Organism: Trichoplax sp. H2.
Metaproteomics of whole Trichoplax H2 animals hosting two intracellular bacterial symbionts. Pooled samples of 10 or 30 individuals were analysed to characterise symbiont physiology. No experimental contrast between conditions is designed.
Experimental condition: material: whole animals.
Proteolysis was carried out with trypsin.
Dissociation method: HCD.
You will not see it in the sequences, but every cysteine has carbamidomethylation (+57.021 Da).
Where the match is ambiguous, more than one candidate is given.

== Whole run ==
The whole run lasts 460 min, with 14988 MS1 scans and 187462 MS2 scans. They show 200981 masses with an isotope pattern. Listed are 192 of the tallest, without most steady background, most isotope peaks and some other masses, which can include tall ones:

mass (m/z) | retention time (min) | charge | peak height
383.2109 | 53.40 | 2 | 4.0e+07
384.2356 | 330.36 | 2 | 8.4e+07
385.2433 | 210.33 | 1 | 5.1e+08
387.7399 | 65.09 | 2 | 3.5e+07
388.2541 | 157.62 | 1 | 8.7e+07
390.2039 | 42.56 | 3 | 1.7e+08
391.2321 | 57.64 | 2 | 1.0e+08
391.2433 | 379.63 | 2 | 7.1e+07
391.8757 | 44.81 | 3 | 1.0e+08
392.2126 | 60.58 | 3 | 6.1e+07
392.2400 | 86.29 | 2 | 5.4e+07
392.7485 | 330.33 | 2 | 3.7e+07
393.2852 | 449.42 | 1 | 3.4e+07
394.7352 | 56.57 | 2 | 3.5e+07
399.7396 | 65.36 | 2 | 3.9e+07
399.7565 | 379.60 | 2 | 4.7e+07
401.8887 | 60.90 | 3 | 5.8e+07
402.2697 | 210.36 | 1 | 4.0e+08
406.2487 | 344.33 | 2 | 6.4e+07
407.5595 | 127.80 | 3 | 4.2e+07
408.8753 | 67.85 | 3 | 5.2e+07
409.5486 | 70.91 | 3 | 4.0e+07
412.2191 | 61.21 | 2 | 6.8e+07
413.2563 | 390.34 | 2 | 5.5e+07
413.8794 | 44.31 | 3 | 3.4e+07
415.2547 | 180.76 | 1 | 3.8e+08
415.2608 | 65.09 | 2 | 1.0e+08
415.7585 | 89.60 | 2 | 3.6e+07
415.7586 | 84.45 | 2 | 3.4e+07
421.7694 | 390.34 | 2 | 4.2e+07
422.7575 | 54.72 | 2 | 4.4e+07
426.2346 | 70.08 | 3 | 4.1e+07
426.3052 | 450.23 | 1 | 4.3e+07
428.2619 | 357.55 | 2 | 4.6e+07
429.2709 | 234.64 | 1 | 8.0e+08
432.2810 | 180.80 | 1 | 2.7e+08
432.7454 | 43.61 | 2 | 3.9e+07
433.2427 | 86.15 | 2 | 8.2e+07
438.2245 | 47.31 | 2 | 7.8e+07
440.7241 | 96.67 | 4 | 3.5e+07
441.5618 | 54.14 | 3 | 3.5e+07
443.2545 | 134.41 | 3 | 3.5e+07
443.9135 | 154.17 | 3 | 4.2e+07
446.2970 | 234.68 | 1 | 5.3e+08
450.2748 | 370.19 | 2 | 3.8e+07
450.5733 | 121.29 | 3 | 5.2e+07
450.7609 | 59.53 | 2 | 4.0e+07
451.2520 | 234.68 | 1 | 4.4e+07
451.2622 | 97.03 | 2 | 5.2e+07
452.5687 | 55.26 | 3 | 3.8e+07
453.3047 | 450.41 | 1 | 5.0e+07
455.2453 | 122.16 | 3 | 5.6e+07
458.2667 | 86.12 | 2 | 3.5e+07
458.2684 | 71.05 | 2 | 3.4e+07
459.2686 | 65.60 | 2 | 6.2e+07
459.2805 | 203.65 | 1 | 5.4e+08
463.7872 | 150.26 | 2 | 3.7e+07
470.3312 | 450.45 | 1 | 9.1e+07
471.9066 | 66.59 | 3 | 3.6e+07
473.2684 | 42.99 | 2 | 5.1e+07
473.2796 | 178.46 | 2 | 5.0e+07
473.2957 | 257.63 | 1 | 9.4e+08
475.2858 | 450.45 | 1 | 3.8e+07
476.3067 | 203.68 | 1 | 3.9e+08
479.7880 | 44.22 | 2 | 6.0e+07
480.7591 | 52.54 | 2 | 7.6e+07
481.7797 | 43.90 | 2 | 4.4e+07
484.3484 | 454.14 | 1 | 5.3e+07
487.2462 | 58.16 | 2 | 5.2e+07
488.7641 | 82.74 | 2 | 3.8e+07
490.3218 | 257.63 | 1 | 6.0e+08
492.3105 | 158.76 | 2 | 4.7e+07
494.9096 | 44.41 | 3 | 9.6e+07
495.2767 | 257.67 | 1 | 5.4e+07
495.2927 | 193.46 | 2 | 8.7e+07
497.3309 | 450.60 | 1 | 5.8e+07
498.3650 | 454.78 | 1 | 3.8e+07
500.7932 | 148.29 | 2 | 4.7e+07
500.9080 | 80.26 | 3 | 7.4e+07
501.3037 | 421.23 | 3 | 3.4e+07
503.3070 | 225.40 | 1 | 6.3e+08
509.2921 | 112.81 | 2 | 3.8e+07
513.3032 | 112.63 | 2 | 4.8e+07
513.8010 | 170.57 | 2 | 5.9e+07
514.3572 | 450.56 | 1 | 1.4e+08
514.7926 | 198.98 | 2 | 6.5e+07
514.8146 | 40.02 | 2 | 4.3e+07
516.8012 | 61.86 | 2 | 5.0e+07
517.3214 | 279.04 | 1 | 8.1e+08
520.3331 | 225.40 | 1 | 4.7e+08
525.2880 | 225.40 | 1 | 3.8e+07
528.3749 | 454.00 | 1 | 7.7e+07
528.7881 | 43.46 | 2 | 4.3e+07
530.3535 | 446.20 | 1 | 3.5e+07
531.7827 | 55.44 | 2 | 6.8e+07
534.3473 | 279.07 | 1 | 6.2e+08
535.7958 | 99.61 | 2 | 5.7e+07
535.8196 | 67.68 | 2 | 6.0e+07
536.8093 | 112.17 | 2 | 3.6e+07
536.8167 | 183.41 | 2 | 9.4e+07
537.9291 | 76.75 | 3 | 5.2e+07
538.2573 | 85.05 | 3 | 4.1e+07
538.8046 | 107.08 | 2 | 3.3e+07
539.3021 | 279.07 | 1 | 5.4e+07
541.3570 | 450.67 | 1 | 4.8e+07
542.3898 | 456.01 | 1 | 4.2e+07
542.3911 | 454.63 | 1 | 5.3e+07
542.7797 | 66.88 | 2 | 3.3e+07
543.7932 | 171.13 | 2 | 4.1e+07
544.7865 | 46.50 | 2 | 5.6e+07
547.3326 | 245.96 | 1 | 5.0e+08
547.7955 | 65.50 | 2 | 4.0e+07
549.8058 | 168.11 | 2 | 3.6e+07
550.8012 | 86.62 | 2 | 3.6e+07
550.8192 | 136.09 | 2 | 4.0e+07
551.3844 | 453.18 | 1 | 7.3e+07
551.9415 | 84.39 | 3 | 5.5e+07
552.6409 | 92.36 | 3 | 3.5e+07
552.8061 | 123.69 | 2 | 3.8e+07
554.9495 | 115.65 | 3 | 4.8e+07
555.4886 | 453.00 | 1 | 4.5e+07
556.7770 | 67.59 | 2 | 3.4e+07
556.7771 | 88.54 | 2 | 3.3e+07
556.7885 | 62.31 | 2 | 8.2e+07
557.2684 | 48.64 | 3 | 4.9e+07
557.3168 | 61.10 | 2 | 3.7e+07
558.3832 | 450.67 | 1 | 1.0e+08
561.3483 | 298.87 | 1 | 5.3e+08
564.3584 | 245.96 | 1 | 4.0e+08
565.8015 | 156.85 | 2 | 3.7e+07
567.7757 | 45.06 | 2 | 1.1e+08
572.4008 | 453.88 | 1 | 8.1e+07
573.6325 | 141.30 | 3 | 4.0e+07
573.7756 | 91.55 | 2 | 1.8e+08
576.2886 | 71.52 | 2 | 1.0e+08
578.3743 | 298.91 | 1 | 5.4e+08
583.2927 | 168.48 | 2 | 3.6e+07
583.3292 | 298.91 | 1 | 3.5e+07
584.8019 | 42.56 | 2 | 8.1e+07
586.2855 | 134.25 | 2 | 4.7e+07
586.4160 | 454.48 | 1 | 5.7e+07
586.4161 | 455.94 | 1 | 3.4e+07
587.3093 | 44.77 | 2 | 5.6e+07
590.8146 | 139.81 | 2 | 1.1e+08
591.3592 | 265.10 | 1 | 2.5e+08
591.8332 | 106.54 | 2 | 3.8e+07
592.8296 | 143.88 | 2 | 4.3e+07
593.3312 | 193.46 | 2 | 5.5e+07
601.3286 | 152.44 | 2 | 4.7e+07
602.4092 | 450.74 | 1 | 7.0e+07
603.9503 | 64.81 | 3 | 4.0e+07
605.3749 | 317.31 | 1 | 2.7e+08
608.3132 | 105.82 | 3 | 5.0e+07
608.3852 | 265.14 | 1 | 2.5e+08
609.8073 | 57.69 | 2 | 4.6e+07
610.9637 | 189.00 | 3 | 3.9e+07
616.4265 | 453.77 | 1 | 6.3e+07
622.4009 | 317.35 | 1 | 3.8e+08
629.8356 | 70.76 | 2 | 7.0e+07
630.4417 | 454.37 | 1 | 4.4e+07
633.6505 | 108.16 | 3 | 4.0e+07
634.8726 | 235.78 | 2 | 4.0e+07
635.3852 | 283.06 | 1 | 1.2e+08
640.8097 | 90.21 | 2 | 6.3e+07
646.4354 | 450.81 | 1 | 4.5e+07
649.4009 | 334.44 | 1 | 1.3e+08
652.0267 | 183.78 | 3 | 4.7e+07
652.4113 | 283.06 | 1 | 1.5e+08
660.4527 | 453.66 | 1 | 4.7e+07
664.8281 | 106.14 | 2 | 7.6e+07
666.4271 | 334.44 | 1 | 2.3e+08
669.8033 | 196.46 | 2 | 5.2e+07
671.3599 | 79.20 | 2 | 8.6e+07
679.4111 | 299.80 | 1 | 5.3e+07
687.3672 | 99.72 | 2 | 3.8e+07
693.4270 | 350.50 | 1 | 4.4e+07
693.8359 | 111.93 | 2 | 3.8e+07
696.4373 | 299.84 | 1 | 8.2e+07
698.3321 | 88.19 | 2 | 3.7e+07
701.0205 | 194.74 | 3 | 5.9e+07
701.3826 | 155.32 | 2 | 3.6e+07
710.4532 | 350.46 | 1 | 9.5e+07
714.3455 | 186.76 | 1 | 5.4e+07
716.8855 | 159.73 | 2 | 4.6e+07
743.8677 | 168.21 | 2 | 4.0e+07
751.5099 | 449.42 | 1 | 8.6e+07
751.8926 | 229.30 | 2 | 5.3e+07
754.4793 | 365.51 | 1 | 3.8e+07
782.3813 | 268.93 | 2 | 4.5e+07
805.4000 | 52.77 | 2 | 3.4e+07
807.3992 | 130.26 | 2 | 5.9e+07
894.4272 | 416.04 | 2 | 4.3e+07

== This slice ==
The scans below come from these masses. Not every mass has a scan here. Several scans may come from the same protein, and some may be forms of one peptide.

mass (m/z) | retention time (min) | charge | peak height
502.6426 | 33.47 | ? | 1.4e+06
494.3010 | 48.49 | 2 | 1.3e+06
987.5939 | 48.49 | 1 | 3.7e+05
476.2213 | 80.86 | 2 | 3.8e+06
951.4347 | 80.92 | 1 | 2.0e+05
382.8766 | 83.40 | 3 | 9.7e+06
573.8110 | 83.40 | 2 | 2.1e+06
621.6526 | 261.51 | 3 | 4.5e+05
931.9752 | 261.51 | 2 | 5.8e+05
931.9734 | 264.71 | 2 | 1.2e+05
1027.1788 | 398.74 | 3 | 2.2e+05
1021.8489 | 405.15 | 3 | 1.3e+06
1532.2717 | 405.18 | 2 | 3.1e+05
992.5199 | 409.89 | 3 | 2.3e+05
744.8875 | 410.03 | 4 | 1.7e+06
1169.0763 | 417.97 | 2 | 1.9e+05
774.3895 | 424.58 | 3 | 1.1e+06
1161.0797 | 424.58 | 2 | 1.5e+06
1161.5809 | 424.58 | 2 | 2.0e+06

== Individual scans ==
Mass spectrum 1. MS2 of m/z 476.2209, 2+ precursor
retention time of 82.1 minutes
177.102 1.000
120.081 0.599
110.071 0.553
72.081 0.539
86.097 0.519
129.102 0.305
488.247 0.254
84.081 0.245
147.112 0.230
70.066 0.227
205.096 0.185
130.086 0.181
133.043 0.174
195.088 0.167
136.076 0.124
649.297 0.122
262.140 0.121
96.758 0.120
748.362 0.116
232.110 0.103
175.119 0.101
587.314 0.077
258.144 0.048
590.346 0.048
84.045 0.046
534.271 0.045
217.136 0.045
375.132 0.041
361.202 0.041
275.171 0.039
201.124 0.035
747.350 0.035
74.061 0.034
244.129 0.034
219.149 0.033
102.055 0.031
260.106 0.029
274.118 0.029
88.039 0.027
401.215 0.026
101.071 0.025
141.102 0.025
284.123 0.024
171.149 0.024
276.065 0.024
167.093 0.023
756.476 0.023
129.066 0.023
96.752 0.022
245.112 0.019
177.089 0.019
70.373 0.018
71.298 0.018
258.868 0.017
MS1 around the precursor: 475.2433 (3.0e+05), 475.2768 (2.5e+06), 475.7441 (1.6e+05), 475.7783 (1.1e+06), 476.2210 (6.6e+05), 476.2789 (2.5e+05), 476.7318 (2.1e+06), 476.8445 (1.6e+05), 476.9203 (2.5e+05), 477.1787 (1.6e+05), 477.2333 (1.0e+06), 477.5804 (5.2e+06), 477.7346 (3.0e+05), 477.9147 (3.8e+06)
Possible identities: {"GFCVSPER": "confident, 98%"}
Protein: Aminotransferase class I/classII large domain-containing protein (TRIADDRAFT_53439, B3RP84, Trichoplax adhaerens)
Fragment ions: [(175.119, "y1 +R"), (401.215, "y3 +PE"), (488.247, "y4 +S"), (587.314, "y5 +V"), (747.350, "y6 +C"), (205.096, "b2 +GF"), (177.102, "a2"), (232.110, "int CV-CO"), (260.106, "int CV"), (70.066, "imm P"), (72.081, "imm V"), (84.045, "imm E-H2O"), (102.055, "imm E"), (120.081, "imm F"), (133.043, "imm C(cam)")]

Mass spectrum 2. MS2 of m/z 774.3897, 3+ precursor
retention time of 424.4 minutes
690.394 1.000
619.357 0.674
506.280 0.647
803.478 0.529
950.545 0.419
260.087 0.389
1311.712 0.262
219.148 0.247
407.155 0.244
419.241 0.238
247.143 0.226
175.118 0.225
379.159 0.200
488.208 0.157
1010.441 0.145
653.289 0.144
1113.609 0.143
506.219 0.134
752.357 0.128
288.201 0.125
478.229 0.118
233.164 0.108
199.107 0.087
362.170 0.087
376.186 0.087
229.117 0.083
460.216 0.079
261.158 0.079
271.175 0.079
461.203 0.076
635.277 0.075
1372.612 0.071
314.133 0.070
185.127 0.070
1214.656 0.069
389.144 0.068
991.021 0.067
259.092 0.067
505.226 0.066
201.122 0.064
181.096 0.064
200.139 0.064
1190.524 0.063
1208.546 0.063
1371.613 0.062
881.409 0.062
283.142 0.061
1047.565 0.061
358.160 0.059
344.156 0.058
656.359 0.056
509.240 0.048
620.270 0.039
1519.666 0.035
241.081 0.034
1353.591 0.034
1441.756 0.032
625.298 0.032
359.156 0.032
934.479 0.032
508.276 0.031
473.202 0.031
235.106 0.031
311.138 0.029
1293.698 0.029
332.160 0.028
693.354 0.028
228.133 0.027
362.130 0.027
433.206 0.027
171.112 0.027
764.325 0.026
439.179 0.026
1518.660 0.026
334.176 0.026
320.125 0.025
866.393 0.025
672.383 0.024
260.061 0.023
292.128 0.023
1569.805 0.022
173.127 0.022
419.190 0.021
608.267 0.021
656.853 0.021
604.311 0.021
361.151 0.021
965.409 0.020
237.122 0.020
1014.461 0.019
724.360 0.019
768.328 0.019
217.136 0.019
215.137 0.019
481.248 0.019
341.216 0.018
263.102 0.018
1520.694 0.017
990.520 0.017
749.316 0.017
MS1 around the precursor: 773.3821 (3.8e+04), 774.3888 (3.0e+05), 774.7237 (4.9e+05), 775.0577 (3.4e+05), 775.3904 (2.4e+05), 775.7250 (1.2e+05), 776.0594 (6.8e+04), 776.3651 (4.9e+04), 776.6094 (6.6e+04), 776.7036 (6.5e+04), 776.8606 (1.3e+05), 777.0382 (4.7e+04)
Possible identities: {"SGDFVFVEEPTYFLALSMLR": "confident, 99%"}
Protein: Aminotransferase class I/classII large domain-containing protein (TRIADDRAFT_53439, B3RP84, Trichoplax adhaerens)
Fragment ions: [(175.118, "y1 +R"), (288.201, "y2 +L"), (419.241, "y3 +M"), (506.280, "y4 +S"), (619.357, "y5 +L"), (690.394, "y6 +A"), (803.478, "y7 +L"), (950.545, "y8 +F"), (1113.609, "y9 +Y"), (1214.656, "y10 +T"), (1311.712, "y11 +P"), (656.359, "y11++"), (1569.805, "y13 +EE"), (260.087, "b3 +SGD"), (407.155, "b4 +F"), (506.219, "b5 +V"), (653.289, "b6 +F"), (752.357, "b7 +V"), (881.409, "b8 +E"), (1010.441, "b9 +E"), (1208.546, "b11 +PT"), (1371.613, "b12 +Y"), (1518.660, "b13 +F"), (271.175, "y2-NH3"), (672.383, "y6-H2O"), (1293.698, "y11-H2O"), (389.144, "b4-H2O"), (488.208, "b5-H2O"), (635.277, "b6-H2O"), (1190.524, "b11-H2O"), (1353.591, "b12-H2O"), (379.159, "a4"), (478.229, "a5"), (625.298, "a6"), (724.360, "a7"), (171.112, "int PT-CO"), (173.127, "int LS-CO"), (181.096, "int PT-H2O"), (185.127, "int LA"), (199.107, "int PT"), (201.122, "int LS"), (219.148, "int FV-CO"), (229.117, "int VE"), (233.164, "int FL-CO"), (235.106, "int DF-CO"), (241.081, "int EE-H2O"), (247.143, "int FV"), (259.092, "int EE"), (261.158, "int FL"), (263.102, "int DF"), (283.142, "int YF-CO"), (311.138, "int YF"), (320.125, "int GDF"), (332.160, "int LSM"), (358.160, "int VEE"), (362.170, "int DFV"), (376.186, "int FVE"), (419.190, "int GDFV"), (505.226, "int FVEE"), (509.240, "int DFVF"), (693.354, "int PTYFLA"), (1372.612, "b12 13C"), (1519.666, "b13 13C")]

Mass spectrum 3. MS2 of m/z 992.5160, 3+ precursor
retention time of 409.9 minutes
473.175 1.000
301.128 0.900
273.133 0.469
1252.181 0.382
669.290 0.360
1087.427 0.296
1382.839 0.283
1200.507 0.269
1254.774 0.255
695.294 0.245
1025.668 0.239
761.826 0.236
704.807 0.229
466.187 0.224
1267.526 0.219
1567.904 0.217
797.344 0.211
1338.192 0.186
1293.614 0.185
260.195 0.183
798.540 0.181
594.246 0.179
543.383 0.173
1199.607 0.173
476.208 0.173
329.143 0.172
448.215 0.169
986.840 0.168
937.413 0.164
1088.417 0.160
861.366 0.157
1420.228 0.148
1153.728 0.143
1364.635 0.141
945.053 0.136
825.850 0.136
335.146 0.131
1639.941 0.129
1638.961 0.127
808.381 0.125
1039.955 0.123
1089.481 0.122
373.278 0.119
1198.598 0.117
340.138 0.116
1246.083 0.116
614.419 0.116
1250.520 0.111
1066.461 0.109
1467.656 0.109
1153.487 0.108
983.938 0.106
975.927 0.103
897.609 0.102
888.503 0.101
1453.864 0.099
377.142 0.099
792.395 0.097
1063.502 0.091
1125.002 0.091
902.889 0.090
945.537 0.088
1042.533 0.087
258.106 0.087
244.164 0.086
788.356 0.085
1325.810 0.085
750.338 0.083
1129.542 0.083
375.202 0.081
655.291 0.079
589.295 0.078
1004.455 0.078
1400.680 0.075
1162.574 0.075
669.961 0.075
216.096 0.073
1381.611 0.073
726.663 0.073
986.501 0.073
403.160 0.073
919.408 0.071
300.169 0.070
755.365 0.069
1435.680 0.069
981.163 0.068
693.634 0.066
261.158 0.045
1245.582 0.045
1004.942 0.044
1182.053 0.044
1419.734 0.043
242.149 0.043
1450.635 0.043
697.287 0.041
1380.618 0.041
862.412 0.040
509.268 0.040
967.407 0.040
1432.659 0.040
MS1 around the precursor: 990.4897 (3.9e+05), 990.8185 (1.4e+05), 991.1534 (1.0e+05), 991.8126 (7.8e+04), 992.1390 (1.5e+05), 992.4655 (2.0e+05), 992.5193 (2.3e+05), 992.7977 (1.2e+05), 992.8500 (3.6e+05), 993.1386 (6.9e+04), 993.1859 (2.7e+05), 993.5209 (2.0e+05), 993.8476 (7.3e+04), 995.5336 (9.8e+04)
Possible identities: {"HYGDPVSSEDIHANAGATQGAVALAGLLLK": "confident, 99%"}
Protein: Aminotransferase class I/classII large domain-containing protein (TRIADDRAFT_53439, B3RP84, Trichoplax adhaerens)
Fragment ions: [(260.195, "y2 +LK"), (373.278, "y3 +L"), (543.383, "y5 +GL"), (614.419, "y6 +A"), (798.540, "y8 +AL"), (897.609, "y9 +V"), (1025.668, "y11 +GA"), (1153.728, "y12 +Q"), (1254.774, "y13 +T"), (1325.810, "y14 +A"), (1382.839, "y15 +G"), (1453.864, "y16 +A"), (1567.904, "y17 +N"), (1638.961, "y18 +A"), (888.503, "y19++ +H"), (945.053, "y20++ +I"), (1252.181, "y26++"), (1338.192, "y28++ +GD"), (1419.734, "y29++ +Y"), (301.128, "b2 +HY"), (473.175, "b4 +GD"), (669.290, "b6 +PV"), (335.146, "b6++"), (1087.427, "b10"), (1200.507, "b11 +I"), (704.807, "b13++ +HA"), (761.826, "b14++ +N"), (797.344, "b15++ +A"), (825.850, "b16++ +G"), (861.366, "b17++ +A"), (975.927, "b19++ +TQ"), (1039.955, "b21++ +GA"), (1089.481, "b22++ +V"), (1125.002, "b23++ +A"), (1245.582, "b26++ +LAG"), (340.138, "b3-H2O"), (902.889, "b18-H2O++"), (967.407, "b19-NH3++"), (1293.614, "b27-NH3++"), (273.133, "a2"), (986.501, "prec-H2O+++"), (986.840, "prec-NH3+++"), (242.149, "int AVA"), (1246.083, "b26++ 13C")]
Further peaks fit a co-eluting peptide: VDNFISGADINTFLSINSEELTQMCR (3+, m/z 992.14): b3 329.143, y3 466.187, b4 476.208, b5 589.295, y4 594.246, y5 695.294, y6 808.381, b9 919.408, y7 937.413, y8 1066.461, y9 1153.487, y10 1267.526, y11 1380.618, y12 1467.656

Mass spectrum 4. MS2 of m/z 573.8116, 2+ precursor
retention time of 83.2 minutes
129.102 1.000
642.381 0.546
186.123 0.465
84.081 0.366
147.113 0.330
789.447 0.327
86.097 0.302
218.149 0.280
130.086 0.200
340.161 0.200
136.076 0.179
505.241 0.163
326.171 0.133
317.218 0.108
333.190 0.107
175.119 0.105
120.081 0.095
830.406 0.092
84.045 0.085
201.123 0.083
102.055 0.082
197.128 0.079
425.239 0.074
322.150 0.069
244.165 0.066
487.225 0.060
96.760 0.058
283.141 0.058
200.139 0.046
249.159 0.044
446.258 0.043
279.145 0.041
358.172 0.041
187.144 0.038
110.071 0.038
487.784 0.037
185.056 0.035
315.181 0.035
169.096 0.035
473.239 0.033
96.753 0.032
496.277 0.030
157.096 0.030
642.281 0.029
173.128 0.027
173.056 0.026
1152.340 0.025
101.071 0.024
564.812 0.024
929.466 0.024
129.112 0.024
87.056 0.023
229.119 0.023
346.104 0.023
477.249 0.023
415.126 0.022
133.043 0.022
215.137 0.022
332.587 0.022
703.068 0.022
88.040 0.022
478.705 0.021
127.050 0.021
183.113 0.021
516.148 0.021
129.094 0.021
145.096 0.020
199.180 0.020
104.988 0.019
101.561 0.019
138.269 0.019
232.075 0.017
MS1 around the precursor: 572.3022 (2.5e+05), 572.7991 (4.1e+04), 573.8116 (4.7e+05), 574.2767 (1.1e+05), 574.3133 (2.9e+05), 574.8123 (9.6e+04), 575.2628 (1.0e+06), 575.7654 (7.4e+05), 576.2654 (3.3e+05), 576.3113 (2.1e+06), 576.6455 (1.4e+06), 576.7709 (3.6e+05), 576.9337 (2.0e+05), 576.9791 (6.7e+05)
Possible identities: {"GDGKFPVEVAK": "confident, 99%"}
Protein: Aminotransferase class I/classII large domain-containing protein (TRIADDRAFT_53439, B3RP84, Trichoplax adhaerens)
Fragment ions: [(147.113, "y1 +K"), (218.149, "y2 +A"), (317.218, "y3 +V"), (446.258, "y4 +E"), (642.381, "y6 +PV"), (789.447, "y7 +F"), (487.784, "y9++ +GK"), (173.056, "b2 +GD"), (358.172, "b4 +GK"), (505.241, "b5 +F"), (830.406, "b8 +PVE"), (929.466, "b9 +V"), (129.102, "y1-H2O"), (130.086, "y1-NH3"), (200.139, "y2-H2O"), (201.123, "y2-NH3"), (340.161, "b4-H2O"), (487.225, "b5-H2O"), (564.812, "prec-H2O++"), (326.171, "int PVE"), (333.190, "int GKF"), (425.239, "int PVEV"), (473.239, "int FPVE"), (496.277, "int PVEVA"), (84.045, "imm E-H2O"), (84.081, "imm K-NH3"), (88.040, "imm D"), (102.055, "imm E"), (120.081, "imm F")]

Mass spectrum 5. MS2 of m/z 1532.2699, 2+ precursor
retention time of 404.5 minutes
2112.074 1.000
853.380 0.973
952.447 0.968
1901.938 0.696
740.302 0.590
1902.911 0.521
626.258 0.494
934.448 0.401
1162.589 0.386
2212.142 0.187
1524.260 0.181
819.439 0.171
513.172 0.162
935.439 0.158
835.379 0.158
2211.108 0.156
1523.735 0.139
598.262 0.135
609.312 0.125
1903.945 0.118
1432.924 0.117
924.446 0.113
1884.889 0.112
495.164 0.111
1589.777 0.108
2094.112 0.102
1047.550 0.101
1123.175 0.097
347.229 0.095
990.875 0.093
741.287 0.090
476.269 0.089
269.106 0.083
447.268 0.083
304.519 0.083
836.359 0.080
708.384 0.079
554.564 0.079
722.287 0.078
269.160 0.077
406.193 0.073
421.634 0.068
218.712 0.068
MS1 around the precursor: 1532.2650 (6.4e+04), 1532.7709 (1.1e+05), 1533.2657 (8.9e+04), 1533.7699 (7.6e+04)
Possible identities: {"EDMHLNIVPIPTDNEGIQIDTLEESLK": "probable, 90%"}
Protein: Aminotransferase class I/classII large domain-containing protein (TRIADDRAFT_53439, B3RP84, Trichoplax adhaerens)
Fragment ions: [(347.229, "y3 +SLK"), (476.269, "y4 +E"), (819.439, "y7 +TLE"), (1047.550, "y9 +ID"), (1901.938, "y17"), (2112.074, "y19 +PI"), (2211.108, "y20 +V"), (513.172, "b4"), (626.258, "b5 +L"), (740.302, "b6 +N"), (853.380, "b7 +I"), (952.447, "b8 +V"), (1162.589, "b10 +PI"), (1589.777, "b14"), (1884.889, "y17-NH3"), (495.164, "b4-H2O"), (722.287, "b6-H2O"), (835.379, "b7-H2O"), (836.359, "b7-NH3"), (934.448, "b8-H2O"), (935.439, "b8-NH3"), (598.262, "a5"), (1523.735, "prec-NH3++"), (269.106, "int MH")]

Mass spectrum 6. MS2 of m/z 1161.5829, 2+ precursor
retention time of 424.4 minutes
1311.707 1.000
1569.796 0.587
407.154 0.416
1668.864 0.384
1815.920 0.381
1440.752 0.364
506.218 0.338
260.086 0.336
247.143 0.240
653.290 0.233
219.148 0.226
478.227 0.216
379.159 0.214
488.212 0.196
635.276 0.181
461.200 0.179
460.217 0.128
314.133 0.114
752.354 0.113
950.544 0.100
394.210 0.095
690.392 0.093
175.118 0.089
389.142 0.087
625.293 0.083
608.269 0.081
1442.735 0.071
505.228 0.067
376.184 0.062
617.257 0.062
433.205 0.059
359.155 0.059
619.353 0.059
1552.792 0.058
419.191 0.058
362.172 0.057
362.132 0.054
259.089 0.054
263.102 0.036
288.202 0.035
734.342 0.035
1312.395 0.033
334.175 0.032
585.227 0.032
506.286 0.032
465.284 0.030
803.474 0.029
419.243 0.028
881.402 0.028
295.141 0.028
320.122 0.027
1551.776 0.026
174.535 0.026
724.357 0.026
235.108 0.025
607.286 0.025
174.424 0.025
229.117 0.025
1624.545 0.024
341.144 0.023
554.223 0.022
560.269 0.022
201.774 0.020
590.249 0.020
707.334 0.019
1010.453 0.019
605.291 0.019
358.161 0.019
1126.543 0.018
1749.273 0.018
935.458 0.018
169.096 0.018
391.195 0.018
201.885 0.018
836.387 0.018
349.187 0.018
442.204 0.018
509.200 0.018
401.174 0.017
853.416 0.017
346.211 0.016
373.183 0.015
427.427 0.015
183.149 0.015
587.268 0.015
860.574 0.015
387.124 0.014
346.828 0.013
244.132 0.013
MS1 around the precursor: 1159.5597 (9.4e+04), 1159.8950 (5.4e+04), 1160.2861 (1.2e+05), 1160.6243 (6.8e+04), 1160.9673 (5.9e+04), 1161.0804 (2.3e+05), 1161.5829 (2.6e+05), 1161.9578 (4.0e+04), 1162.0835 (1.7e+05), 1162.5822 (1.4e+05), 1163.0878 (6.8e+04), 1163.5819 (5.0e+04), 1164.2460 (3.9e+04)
Possible identities: {"SGDFVFVEEPTYFLALSMLR at M+1": "confident, 99%"}
Protein: Aminotransferase class I/classII large domain-containing protein (TRIADDRAFT_53439, B3RP84, Trichoplax adhaerens)
Fragment ions: [(175.118, "y1 +R"), (288.202, "y2 +L"), (419.243, "y3 +M"), (619.353, "y5 +LS"), (690.392, "y6 +A"), (803.474, "y7 +L"), (950.544, "y8 +F"), (1311.707, "y11 +PTY"), (1440.752, "y12 +E"), (1569.796, "y13 +E"), (1668.864, "y14 +V"), (260.086, "b3 +SGD"), (407.154, "b4 +F"), (506.218, "b5 +V"), (653.290, "b6 +F"), (752.354, "b7 +V"), (881.402, "b8 +E"), (1010.453, "b9 +E"), (1551.776, "y13-H2O"), (389.142, "b4-H2O"), (488.212, "b5-H2O"), (635.276, "b6-H2O"), (734.342, "b7-H2O"), (379.159, "a4"), (478.227, "a5"), (625.293, "a6"), (219.148, "int FV-CO"), (229.117, "int VE"), (235.108, "int DF-CO"), (247.143, "int FV"), (259.089, "int EE"), (263.102, "int DF"), (320.122, "int GDF"), (346.211, "int VFV"), (358.161, "int VEE"), (362.172, "int DFV"), (376.184, "int FVE"), (394.210, "int FVF"), (419.191, "int GDFV"), (505.228, "int FVEE"), (1552.792, "y13-H2O 13C")]

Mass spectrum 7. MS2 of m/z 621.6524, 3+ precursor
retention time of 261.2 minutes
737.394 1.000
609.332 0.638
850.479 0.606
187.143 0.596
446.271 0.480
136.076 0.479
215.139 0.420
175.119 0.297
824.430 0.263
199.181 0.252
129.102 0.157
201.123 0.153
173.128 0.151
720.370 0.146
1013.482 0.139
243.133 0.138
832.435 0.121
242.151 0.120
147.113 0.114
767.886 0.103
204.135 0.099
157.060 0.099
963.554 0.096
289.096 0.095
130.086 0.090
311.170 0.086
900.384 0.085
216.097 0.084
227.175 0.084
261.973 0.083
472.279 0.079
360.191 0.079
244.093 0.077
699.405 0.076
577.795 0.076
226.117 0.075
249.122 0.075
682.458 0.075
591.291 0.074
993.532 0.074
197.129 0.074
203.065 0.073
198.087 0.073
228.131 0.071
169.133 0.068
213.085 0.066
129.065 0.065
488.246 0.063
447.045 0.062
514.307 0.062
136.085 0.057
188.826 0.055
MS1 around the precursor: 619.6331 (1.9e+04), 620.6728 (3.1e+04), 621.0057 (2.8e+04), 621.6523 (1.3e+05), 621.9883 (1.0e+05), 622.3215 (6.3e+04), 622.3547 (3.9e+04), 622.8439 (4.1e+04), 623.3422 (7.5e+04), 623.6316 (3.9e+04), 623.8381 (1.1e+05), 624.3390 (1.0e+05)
Possible identities: {"LSQPDACQLLQYGLTR": "confident, 99%"}
Protein: Aminotransferase class I/classII large domain-containing protein (TRIADDRAFT_53439, B3RP84, Trichoplax adhaerens)
Fragment ions: [(175.119, "y1 +R"), (446.271, "y4 +GLT"), (609.332, "y5 +Y"), (737.394, "y6 +Q"), (850.479, "y7 +L"), (963.554, "y8 +L"), (767.886, "y13++"), (201.123, "b2 +LS"), (900.384, "b8"), (1013.482, "b9 +L"), (720.370, "y6-NH3"), (360.191, "y6-H2O++"), (311.170, "b3-H2O"), (173.128, "a2"), (187.143, "int LT-CO"), (197.129, "int LT-H2O"), (198.087, "int SQ-H2O"), (199.181, "int LL-CO"), (213.085, "int PD"), (215.139, "int LT"), (216.097, "int SQ"), (226.117, "int QP"), (227.175, "int LL"), (242.151, "int QL"), (289.096, "int CQ"), (136.076, "imm Y")]

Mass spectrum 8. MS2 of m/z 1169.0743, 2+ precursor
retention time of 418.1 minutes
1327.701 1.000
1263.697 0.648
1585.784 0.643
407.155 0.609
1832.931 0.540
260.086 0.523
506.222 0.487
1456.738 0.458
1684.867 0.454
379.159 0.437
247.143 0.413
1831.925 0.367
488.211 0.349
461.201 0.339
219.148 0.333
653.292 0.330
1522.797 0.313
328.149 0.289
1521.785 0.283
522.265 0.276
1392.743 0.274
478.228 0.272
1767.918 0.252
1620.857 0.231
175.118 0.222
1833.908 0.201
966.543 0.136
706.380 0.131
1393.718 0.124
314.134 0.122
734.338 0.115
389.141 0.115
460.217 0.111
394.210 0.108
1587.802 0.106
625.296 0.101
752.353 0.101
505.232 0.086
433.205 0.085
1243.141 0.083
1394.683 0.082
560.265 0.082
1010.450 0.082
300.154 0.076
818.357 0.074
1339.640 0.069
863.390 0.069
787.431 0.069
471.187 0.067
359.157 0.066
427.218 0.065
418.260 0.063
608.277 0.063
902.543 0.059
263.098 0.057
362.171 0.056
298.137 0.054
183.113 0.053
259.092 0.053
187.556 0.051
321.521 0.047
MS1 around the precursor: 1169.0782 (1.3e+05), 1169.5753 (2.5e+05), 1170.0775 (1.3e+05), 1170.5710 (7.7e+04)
Relative to scan 2, this peptide measures about 15.99 Da heavier. Recurring here: scan 2's b3, b4, b5, b6, b7, b9 and y1. Shifted by that mass: that scan's y4 to 522.265, y6 to 706.380, y8 to 966.543, y11 to 1327.701, y13 to 1585.784.
Possible identities: {"SGDFVFVEEPTYFLALSM(+15.99)LR": "confident, 99%"}
Protein: Aminotransferase class I/classII large domain-containing protein (TRIADDRAFT_53439, B3RP84, Trichoplax adhaerens)
Fragment ions: [(175.118, "y1 +R"), (522.265, "y4 +SM(+15.99)L"), (706.380, "y6 +AL"), (966.543, "y8 +FL"), (1327.701, "y11 +PTY"), (1456.738, "y12 +E"), (1585.784, "y13 +E"), (1684.867, "y14 +V"), (1831.925, "y15 +F"), (260.086, "b3 +SGD"), (407.155, "b4 +F"), (506.222, "b5 +V"), (653.292, "b6 +F"), (752.353, "b7 +V"), (1010.450, "b9 +EE"), (505.232, "y4-NH3"), (902.543, "y8-CH4SO"), (1263.697, "y11-CH4SO"), (1392.743, "y12-CH4SO"), (1521.785, "y13-CH4SO"), (1620.857, "y14-CH4SO"), (1767.918, "y15-CH4SO"), (389.141, "b4-H2O"), (488.211, "b5-H2O"), (734.338, "b7-H2O"), (863.390, "b8-H2O"), (379.159, "a4"), (478.228, "a5"), (625.296, "a6"), (219.148, "int FV-CO"), (247.143, "int FV"), (259.092, "int EE"), (328.149, "int EPT"), (362.171, "int DFV"), (394.210, "int FVF"), (1522.797, "y13-CH4SO 13C"), (1832.931, "y15 13C")]

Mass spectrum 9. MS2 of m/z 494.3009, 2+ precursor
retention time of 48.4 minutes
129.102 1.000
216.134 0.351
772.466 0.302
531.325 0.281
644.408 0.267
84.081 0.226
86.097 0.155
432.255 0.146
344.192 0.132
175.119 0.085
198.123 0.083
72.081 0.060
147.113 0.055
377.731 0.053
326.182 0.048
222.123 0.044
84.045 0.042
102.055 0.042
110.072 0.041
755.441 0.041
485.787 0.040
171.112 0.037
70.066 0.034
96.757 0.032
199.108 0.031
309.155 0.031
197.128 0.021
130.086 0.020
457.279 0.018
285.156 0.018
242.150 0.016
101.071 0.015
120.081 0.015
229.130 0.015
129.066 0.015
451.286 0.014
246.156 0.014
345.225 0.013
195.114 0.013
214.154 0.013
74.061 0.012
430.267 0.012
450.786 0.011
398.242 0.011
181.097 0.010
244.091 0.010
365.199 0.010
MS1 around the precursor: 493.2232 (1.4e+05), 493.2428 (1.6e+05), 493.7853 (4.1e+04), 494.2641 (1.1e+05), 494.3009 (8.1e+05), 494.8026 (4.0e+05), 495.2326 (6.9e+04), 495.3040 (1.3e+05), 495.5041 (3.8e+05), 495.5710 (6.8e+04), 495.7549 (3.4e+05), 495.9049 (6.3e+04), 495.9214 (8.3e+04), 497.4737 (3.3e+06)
Possible identities: {"SKQIVSVAR": "confident, 99%"}
Protein: Aminotransferase class I/classII large domain-containing protein (TRIADDRAFT_53439, B3RP84, Trichoplax adhaerens)
Fragment ions: [(175.119, "y1 +R"), (246.156, "y2 +A"), (345.225, "y3 +V"), (432.255, "y4 +S"), (531.325, "y5 +V"), (644.408, "y6 +I"), (772.466, "y7 +Q"), (450.786, "y8++ +K"), (216.134, "b2 +SK"), (344.192, "b3 +Q"), (457.279, "b4 +I"), (229.130, "y2-NH3"), (755.441, "y7-NH3"), (377.731, "y7-H2O++"), (198.123, "b2-H2O"), (199.108, "b2-NH3"), (326.182, "b3-H2O"), (398.242, "b8-H2O++"), (485.787, "prec-NH3++"), (171.112, "int VA"), (214.154, "int QI-CO"), (242.150, "int QI"), (72.081, "imm V"), (84.045, "imm Q-NH3"), (84.081, "imm K-NH3"), (86.097, "imm L/I"), (101.071, "imm Q")]

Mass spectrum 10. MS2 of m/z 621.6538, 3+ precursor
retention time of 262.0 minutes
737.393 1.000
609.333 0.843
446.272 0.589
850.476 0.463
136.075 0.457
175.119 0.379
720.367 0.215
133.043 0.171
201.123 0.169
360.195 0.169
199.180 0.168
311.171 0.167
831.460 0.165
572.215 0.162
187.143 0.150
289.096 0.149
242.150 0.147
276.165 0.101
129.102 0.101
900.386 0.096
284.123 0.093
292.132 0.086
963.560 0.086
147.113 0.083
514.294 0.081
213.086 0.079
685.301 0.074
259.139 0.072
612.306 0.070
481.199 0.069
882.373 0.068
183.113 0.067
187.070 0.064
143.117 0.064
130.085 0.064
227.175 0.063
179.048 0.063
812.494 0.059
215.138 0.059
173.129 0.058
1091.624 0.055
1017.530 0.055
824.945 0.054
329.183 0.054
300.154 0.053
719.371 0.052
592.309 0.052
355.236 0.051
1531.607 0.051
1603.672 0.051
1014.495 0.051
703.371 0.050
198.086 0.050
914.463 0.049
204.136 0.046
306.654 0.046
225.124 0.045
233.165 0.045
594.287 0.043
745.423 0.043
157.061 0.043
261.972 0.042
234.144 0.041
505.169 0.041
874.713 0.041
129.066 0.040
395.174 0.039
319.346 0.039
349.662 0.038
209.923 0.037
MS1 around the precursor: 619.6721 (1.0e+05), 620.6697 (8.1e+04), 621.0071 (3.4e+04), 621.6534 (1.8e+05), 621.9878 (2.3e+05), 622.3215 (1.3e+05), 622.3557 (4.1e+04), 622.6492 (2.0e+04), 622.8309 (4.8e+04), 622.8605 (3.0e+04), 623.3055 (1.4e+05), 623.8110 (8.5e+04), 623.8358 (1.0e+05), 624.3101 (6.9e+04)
Same precursor as scan 7. Shared peaks include that scan's b2, b8, y1, y4, y5, y6, y7 and y8.
Possible identities: {"LSQPDACQLLQYGLTR": "confident, 99%"}
Protein: Aminotransferase class I/classII large domain-containing protein (TRIADDRAFT_53439, B3RP84, Trichoplax adhaerens)
Fragment ions: [(175.119, "y1 +R"), (276.165, "y2 +T"), (446.272, "y4 +GL"), (609.333, "y5 +Y"), (737.393, "y6 +Q"), (850.476, "y7 +L"), (963.560, "y8 +L"), (1091.624, "y9 +Q"), (201.123, "b2 +LS"), (329.183, "b3 +Q"), (612.306, "b6 +PDA"), (900.386, "b8 +CQ"), (259.139, "y2-NH3"), (592.309, "y5-NH3"), (720.367, "y6-NH3"), (360.195, "y6-H2O++"), (183.113, "b2-H2O"), (311.171, "b3-H2O"), (594.287, "b6-H2O"), (882.373, "b8-H2O"), (173.129, "a2"), (187.070, "int DA"), (187.143, "int LT-CO"), (199.180, "int LL-CO"), (213.086, "int PD"), (215.138, "int LT"), (227.175, "int LL"), (242.150, "int QL"), (284.123, "int PDA"), (289.096, "int CQ"), (355.236, "int QLL"), (572.215, "int PDACQ"), (685.301, "int PDACQL"), (133.043, "imm C(cam)"), (136.075, "imm Y")]

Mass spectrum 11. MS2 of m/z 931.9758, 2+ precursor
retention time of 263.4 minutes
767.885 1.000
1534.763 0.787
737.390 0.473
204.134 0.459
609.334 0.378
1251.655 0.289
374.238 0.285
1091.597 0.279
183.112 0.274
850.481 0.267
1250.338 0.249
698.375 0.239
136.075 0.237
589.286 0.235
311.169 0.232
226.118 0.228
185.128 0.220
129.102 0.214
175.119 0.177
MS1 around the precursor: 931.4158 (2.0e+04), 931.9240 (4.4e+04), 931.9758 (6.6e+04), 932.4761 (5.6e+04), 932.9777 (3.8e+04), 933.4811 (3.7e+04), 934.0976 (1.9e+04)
The same neutral mass as scan 7, at another charge, but 2 min later. Recurring here: scan 7's y1, y5, y6, y7 and y13++.
Possible identities: {"LSQPDACQLLQYGLTR": "probable, 90%"}
Protein: Aminotransferase class I/classII large domain-containing protein (TRIADDRAFT_53439, B3RP84, Trichoplax adhaerens)
Fragment ions: [(175.119, "y1 +R"), (609.334, "y5"), (737.390, "y6 +Q"), (850.481, "y7 +L"), (1251.655, "y10 +CQL"), (1534.763, "y13 +PDA"), (767.885, "y13++"), (183.112, "b2-H2O"), (311.169, "b3-H2O"), (226.118, "int QP"), (136.075, "imm Y")]

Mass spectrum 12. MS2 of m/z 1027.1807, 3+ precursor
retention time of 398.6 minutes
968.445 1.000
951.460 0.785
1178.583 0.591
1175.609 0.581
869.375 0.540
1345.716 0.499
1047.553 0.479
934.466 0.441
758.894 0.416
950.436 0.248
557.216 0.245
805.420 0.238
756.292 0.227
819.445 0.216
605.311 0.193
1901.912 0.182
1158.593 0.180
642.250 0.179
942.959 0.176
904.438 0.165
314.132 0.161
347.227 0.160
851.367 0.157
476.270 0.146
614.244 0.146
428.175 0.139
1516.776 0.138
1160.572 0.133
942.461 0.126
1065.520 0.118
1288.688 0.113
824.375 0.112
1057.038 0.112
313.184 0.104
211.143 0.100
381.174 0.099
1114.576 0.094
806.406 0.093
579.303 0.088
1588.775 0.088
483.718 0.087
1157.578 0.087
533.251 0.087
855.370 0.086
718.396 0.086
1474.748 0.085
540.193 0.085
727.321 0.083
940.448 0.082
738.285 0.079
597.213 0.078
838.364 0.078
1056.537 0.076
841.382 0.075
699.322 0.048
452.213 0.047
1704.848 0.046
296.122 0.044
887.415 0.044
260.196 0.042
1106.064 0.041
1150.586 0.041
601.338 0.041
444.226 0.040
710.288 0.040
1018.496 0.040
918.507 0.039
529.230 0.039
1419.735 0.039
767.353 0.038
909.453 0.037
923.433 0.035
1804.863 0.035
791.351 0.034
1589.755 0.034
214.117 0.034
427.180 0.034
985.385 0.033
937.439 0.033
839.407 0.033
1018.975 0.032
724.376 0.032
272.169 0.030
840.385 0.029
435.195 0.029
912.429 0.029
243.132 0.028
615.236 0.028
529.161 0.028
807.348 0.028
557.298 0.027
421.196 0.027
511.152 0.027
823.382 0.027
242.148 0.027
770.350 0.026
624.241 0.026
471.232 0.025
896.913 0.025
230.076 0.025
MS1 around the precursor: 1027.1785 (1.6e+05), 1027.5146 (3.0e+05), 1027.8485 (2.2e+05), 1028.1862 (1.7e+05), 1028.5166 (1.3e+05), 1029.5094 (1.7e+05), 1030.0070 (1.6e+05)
Against scan 5, the neutral mass is about 16.00 Da heavier. Recurring here: that scan's y3, y4, y7, y9 and y17. Moved by the same mass: scan 5's b4 to 529.161, b5 to 642.250, b6 to 756.292, b7 to 869.375, b8 to 968.445.
Possible identities: {"EDM(+15.99)HLNIVPIPTDNEGIQIDTLEESLK": "confident, 99%"}
Protein: Aminotransferase class I/classII large domain-containing protein (TRIADDRAFT_53439, B3RP84, Trichoplax adhaerens)
Fragment ions: [(260.196, "y2 +LK"), (347.227, "y3 +S"), (476.270, "y4 +E"), (605.311, "y5 +E"), (718.396, "y6 +L"), (819.445, "y7 +T"), (934.466, "y8 +D"), (1047.553, "y9 +I"), (1175.609, "y10 +Q"), (1288.688, "y11 +I"), (1345.716, "y12 +G"), (1474.748, "y13 +E"), (1588.775, "y14 +N"), (1804.863, "y16 +TD"), (1901.912, "y17 +P"), (951.460, "y17++"), (1056.537, "y19++ +PI"), (1106.064, "y20++ +V"), (529.161, "b4"), (642.250, "b5 +L"), (756.292, "b6 +N"), (869.375, "b7 +I"), (435.195, "b7++"), (968.445, "b8 +V"), (533.251, "b9++ +P"), (1178.583, "b10 +I"), (1157.578, "y10-H2O"), (1158.593, "y10-NH3"), (579.303, "y10-H2O++"), (942.461, "y17-H2O++"), (942.959, "y17-NH3++"), (511.152, "b4-H2O"), (624.241, "b5-H2O"), (738.285, "b6-H2O"), (851.367, "b7-H2O"), (950.436, "b8-H2O"), (1114.576, "b10-CH4SO"), (1160.572, "b10-H2O"), (887.415, "b16-H2O++"), (841.382, "a7"), (940.448, "a8"), (1150.586, "a10"), (211.143, "int PI"), (230.076, "int DN"), (242.148, "int IQ"), (243.132, "int LE"), (296.122, "int PTD-H2O"), (314.132, "int PTD"), (428.175, "int PTDN"), (557.216, "int PTDNE"), (1057.038, "y19++ 13C")]

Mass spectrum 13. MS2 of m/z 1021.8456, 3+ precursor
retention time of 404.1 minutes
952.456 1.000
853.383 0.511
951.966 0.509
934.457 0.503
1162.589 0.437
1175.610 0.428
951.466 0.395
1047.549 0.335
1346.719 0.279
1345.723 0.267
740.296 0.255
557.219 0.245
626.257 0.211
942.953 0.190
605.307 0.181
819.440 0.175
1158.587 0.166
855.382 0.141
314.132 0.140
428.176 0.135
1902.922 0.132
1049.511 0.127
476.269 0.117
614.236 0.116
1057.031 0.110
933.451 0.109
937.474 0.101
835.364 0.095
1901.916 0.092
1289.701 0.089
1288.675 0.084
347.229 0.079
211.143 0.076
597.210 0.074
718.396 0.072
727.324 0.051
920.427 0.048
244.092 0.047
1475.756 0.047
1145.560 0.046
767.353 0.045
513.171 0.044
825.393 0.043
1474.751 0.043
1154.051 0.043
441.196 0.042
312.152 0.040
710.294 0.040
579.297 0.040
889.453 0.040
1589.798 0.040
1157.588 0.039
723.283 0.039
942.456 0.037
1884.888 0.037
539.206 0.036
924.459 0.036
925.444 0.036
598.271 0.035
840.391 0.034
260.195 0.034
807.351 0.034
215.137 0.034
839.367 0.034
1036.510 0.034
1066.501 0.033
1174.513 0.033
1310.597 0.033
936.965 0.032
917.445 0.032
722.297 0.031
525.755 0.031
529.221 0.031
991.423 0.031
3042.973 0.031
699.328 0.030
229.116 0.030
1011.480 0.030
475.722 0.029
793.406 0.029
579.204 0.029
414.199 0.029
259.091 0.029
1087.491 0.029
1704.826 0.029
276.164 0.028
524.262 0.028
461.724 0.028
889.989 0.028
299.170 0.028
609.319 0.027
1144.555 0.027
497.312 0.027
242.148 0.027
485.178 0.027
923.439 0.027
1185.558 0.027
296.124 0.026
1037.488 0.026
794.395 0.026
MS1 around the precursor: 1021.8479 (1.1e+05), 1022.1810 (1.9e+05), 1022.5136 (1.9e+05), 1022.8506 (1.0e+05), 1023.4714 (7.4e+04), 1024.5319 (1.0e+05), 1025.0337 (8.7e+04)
Same neutral mass as scan 5, at another charge and at about the same time. The peaks in common include scan 5's b7, b8, b10, y3, y4, y7, y9 and y17.
Possible identities: {"EDMHLNIVPIPTDNEGIQIDTLEESLK": "confident, 99%"}
Protein: Aminotransferase class I/classII large domain-containing protein (TRIADDRAFT_53439, B3RP84, Trichoplax adhaerens)
Fragment ions: [(260.195, "y2 +LK"), (347.229, "y3 +S"), (476.269, "y4 +E"), (605.307, "y5 +E"), (718.396, "y6 +L"), (819.440, "y7 +T"), (934.457, "y8 +D"), (1047.549, "y9 +I"), (1175.610, "y10 +Q"), (1288.675, "y11 +I"), (1345.723, "y12 +G"), (1474.751, "y13 +E"), (1901.916, "y17"), (951.466, "y17++"), (513.171, "b4"), (626.257, "b5 +L"), (740.296, "b6 +N"), (853.383, "b7 +I"), (952.456, "b8 +V"), (1049.511, "b9 +P"), (1162.589, "b10 +I"), (917.445, "y8-NH3"), (1157.588, "y10-H2O"), (1158.587, "y10-NH3"), (579.297, "y10-H2O++"), (1884.888, "y17-NH3"), (942.456, "y17-H2O++"), (942.953, "y17-NH3++"), (722.297, "b6-H2O"), (723.283, "b6-NH3"), (835.364, "b7-H2O"), (1144.555, "b10-H2O"), (1145.560, "b10-NH3"), (485.178, "a4"), (825.393, "a7"), (924.459, "a8"), (211.143, "int PI"), (215.137, "int TL"), (229.116, "int ID"), (242.148, "int IQ"), (244.092, "int NE"), (259.091, "int EE"), (296.124, "int PTD-H2O"), (299.170, "int GIQ"), (314.132, "int PTD"), (414.199, "int NEGI"), (428.176, "int PTDN"), (557.219, "int PTDNE"), (614.236, "int PTDNEG"), (951.966, "y17++ 13C"), (1346.719, "y12 13C"), (1475.756, "y13 13C"), (1902.922, "y17 13C")]

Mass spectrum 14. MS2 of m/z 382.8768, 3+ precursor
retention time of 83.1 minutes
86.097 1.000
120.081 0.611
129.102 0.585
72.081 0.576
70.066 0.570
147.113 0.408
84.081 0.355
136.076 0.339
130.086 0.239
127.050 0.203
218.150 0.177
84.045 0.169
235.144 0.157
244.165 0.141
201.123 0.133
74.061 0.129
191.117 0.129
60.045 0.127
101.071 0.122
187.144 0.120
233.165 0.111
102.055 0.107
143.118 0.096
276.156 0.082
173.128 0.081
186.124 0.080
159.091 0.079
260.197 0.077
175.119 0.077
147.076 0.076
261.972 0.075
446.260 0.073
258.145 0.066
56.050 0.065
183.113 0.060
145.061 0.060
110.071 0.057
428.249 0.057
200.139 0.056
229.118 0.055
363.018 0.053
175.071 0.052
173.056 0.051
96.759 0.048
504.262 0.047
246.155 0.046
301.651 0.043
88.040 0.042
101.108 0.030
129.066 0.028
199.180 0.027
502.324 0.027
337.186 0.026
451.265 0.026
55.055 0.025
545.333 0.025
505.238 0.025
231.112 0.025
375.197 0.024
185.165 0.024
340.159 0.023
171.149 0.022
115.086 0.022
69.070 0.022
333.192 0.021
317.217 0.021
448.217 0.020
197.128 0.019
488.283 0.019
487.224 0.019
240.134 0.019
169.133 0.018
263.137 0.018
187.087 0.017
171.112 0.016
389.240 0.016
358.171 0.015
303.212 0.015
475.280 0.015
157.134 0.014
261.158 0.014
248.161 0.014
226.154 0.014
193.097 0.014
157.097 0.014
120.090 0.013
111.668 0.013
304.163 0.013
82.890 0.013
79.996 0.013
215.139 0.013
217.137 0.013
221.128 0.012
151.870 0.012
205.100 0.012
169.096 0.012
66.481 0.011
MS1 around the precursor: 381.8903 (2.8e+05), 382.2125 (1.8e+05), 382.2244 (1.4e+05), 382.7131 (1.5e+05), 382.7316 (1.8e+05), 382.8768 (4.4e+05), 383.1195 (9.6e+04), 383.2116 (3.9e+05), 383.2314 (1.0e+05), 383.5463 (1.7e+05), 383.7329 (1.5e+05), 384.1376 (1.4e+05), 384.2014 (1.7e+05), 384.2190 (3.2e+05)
Same neutral mass as scan 4, in a different charge state and at about the same time. Shared peaks include that scan's b2, b4, b5, y1, y2, y3 and y4.
Possible identities: {"GDGKFPVEVAK": "confident, 99%"}
Protein: Aminotransferase class I/classII large domain-containing protein (TRIADDRAFT_53439, B3RP84, Trichoplax adhaerens)
Fragment ions: [(147.113, "y1 +K"), (74.061, "y1++"), (218.150, "y2 +A"), (317.217, "y3 +V"), (446.260, "y4 +E"), (545.333, "y5 +V"), (173.056, "b2 +GD"), (358.171, "b4 +GK"), (505.238, "b5 +F"), (301.651, "b6++ +P"), (129.102, "y1-H2O"), (130.086, "y1-NH3"), (200.139, "y2-H2O"), (201.123, "y2-NH3"), (428.249, "y4-H2O"), (340.159, "b4-H2O"), (487.224, "b5-H2O"), (145.061, "a2"), (333.192, "int GKF"), (448.217, "int DGKF"), (70.066, "imm P"), (72.081, "imm V"), (84.045, "imm E-H2O"), (84.081, "imm K-NH3"), (88.040, "imm D"), (101.108, "imm K"), (102.055, "imm E"), (120.081, "imm F")]

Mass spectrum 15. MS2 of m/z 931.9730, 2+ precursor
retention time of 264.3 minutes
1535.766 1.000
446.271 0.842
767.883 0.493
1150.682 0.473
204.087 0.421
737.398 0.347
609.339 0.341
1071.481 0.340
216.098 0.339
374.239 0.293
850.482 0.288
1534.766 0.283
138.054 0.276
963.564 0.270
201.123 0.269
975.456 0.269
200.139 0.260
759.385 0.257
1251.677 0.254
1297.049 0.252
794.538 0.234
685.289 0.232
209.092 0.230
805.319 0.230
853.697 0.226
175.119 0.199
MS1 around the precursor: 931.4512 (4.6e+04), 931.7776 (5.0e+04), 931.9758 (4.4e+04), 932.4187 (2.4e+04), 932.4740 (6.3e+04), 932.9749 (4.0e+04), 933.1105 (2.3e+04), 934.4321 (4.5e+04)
Same neutral mass as scan 7, at another charge, but 3 min later. Shared peaks include that scan's b2, y1, y4, y5, y6, y7, y8 and y13++.
Possible identities: {"LSQPDACQLLQYGLTR": "confident, 99%"}
Protein: Aminotransferase class I/classII large domain-containing protein (TRIADDRAFT_53439, B3RP84, Trichoplax adhaerens)
Fragment ions: [(175.119, "y1 +R"), (446.271, "y4 +GLT"), (609.339, "y5 +Y"), (737.398, "y6 +Q"), (850.482, "y7 +L"), (963.564, "y8 +L"), (1534.766, "y13"), (767.883, "y13++"), (201.123, "b2 +LS"), (759.385, "y13-NH3++"), (216.098, "int SQ")]

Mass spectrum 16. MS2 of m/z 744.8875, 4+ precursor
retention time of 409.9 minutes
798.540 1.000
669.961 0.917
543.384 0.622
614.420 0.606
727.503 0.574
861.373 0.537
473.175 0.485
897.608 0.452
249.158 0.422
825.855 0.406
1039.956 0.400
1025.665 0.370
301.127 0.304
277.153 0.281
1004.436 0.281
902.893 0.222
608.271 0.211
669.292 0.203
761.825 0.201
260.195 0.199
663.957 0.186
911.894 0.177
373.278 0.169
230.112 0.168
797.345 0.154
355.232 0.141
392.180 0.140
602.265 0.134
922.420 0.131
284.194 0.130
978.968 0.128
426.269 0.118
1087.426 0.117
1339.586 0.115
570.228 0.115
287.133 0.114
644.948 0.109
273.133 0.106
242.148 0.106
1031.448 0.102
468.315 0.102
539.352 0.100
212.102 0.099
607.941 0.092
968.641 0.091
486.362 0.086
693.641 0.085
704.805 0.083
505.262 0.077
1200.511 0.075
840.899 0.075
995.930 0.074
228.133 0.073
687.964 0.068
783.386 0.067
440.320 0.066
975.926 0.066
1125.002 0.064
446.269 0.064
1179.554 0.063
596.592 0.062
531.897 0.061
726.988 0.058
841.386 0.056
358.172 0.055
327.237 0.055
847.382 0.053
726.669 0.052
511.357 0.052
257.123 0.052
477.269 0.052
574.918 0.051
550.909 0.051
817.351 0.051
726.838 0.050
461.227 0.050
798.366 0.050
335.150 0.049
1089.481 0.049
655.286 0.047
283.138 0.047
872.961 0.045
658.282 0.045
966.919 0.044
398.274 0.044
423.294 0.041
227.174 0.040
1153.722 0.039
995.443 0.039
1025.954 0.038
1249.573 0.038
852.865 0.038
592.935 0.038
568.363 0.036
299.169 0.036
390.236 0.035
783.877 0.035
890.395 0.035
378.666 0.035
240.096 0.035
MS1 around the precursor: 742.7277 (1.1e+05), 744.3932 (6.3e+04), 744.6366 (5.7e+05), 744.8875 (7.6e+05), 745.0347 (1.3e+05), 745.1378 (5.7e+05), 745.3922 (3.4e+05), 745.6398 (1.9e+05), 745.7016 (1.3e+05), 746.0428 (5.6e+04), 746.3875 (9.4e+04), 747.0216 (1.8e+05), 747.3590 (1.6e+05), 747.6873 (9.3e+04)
Possible identities: {"HYGDPVSSEDIHANAGATQGAVALAGLLLK at M+1": "confident, 99%"}
Protein: Aminotransferase class I/classII large domain-containing protein (TRIADDRAFT_53439, B3RP84, Trichoplax adhaerens)
Fragment ions: [(260.195, "y2 +LK"), (373.278, "y3 +L"), (486.362, "y4 +L"), (543.384, "y5 +G"), (614.420, "y6 +A"), (727.503, "y7 +L"), (798.540, "y8 +A"), (897.608, "y9 +V"), (968.641, "y10 +A"), (1025.665, "y11 +G"), (1153.722, "y12 +Q"), (301.127, "b2 +HY"), (473.175, "b4 +GD"), (570.228, "b5 +P"), (669.292, "b6 +V"), (335.150, "b6++"), (378.666, "b7++ +S"), (1087.426, "b10 +SED"), (1200.511, "b11 +I"), (704.805, "b13++ +HA"), (761.825, "b14++ +N"), (797.345, "b15++ +A"), (531.897, "b15+++"), (825.855, "b16++ +G"), (550.909, "b16+++"), (861.373, "b17++ +A"), (911.894, "b18++ +T"), (608.271, "b18+++"), (975.926, "b19++ +Q"), (1004.436, "b20++ +G"), (669.961, "b20+++"), (1039.956, "b21++ +A"), (693.641, "b21+++"), (1089.481, "b22++ +V"), (726.669, "b22+++"), (1125.002, "b23++ +A"), (852.865, "b17-NH3++"), (902.893, "b18-H2O++"), (966.919, "b19-H2O++"), (995.930, "b20-NH3++"), (1031.448, "b21-NH3++"), (273.133, "a2"), (212.102, "int TQ-H2O"), (227.174, "int LL"), (228.133, "int GAV"), (230.112, "int TQ"), (242.148, "int AVA"), (257.123, "int ANA"), (284.194, "int VAL"), (287.133, "int TQG"), (299.169, "int GAVA"), (355.232, "int AVAL"), (358.172, "int GATQ")]

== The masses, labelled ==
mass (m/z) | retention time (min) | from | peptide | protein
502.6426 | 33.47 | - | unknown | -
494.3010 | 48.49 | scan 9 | SKQIVSVAR | Aminotransferase class I/classII large domain-containing protein (B3RP84)
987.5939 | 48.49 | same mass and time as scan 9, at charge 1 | SKQIVSVAR | Aminotransferase class I/classII large domain-containing protein (B3RP84)
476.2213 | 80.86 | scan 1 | GFCVSPER | Aminotransferase class I/classII large domain-containing protein (B3RP84)
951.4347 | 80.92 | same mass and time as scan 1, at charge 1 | GFCVSPER | Aminotransferase class I/classII large domain-containing protein (B3RP84)
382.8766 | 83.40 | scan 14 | GDGKFPVEVAK | Aminotransferase class I/classII large domain-containing protein (B3RP84)
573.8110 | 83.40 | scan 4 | GDGKFPVEVAK | Aminotransferase class I/classII large domain-containing protein (B3RP84)
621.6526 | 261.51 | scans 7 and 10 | LSQPDACQLLQYGLTR | Aminotransferase class I/classII large domain-containing protein (B3RP84)
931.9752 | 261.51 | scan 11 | LSQPDACQLLQYGLTR | Aminotransferase class I/classII large domain-containing protein (B3RP84)
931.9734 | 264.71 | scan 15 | LSQPDACQLLQYGLTR | Aminotransferase class I/classII large domain-containing protein (B3RP84)
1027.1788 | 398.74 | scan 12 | EDM(+15.99)HLNIVPIPTDNEGIQIDTLEESLK | Aminotransferase class I/classII large domain-containing protein (B3RP84)
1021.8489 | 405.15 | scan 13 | EDMHLNIVPIPTDNEGIQIDTLEESLK | Aminotransferase class I/classII large domain-containing protein (B3RP84)
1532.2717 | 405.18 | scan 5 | EDMHLNIVPIPTDNEGIQIDTLEESLK | Aminotransferase class I/classII large domain-containing protein (B3RP84)
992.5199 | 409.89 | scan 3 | HYGDPVSSEDIHANAGATQGAVALAGLLLK | Aminotransferase class I/classII large domain-containing protein (B3RP84)
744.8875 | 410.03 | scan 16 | HYGDPVSSEDIHANAGATQGAVALAGLLLK at M+1 | Aminotransferase class I/classII large domain-containing protein (B3RP84)
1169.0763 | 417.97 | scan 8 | SGDFVFVEEPTYFLALSM(+15.99)LR | Aminotransferase class I/classII large domain-containing protein (B3RP84)
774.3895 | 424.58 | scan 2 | SGDFVFVEEPTYFLALSMLR | Aminotransferase class I/classII large domain-containing protein (B3RP84)
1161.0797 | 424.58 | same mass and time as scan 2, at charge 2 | SGDFVFVEEPTYFLALSMLR | Aminotransferase class I/classII large domain-containing protein (B3RP84)
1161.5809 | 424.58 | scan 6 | SGDFVFVEEPTYFLALSMLR at M+1 | Aminotransferase class I/classII large domain-containing protein (B3RP84)

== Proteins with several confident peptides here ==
- Scans 1, 2, 3, 4, 5, 6, 7, 8, 9, 10, 11, 12, 13, 14, 15 and 16: 7 peptides of Aminotransferase class I/classII large domain-containing protein (TRIADDRAFT_53439, B3RP84, Trichoplax adhaerens). These scans cover residues 44-70, 75-151 and 182-198 of its 412 residues.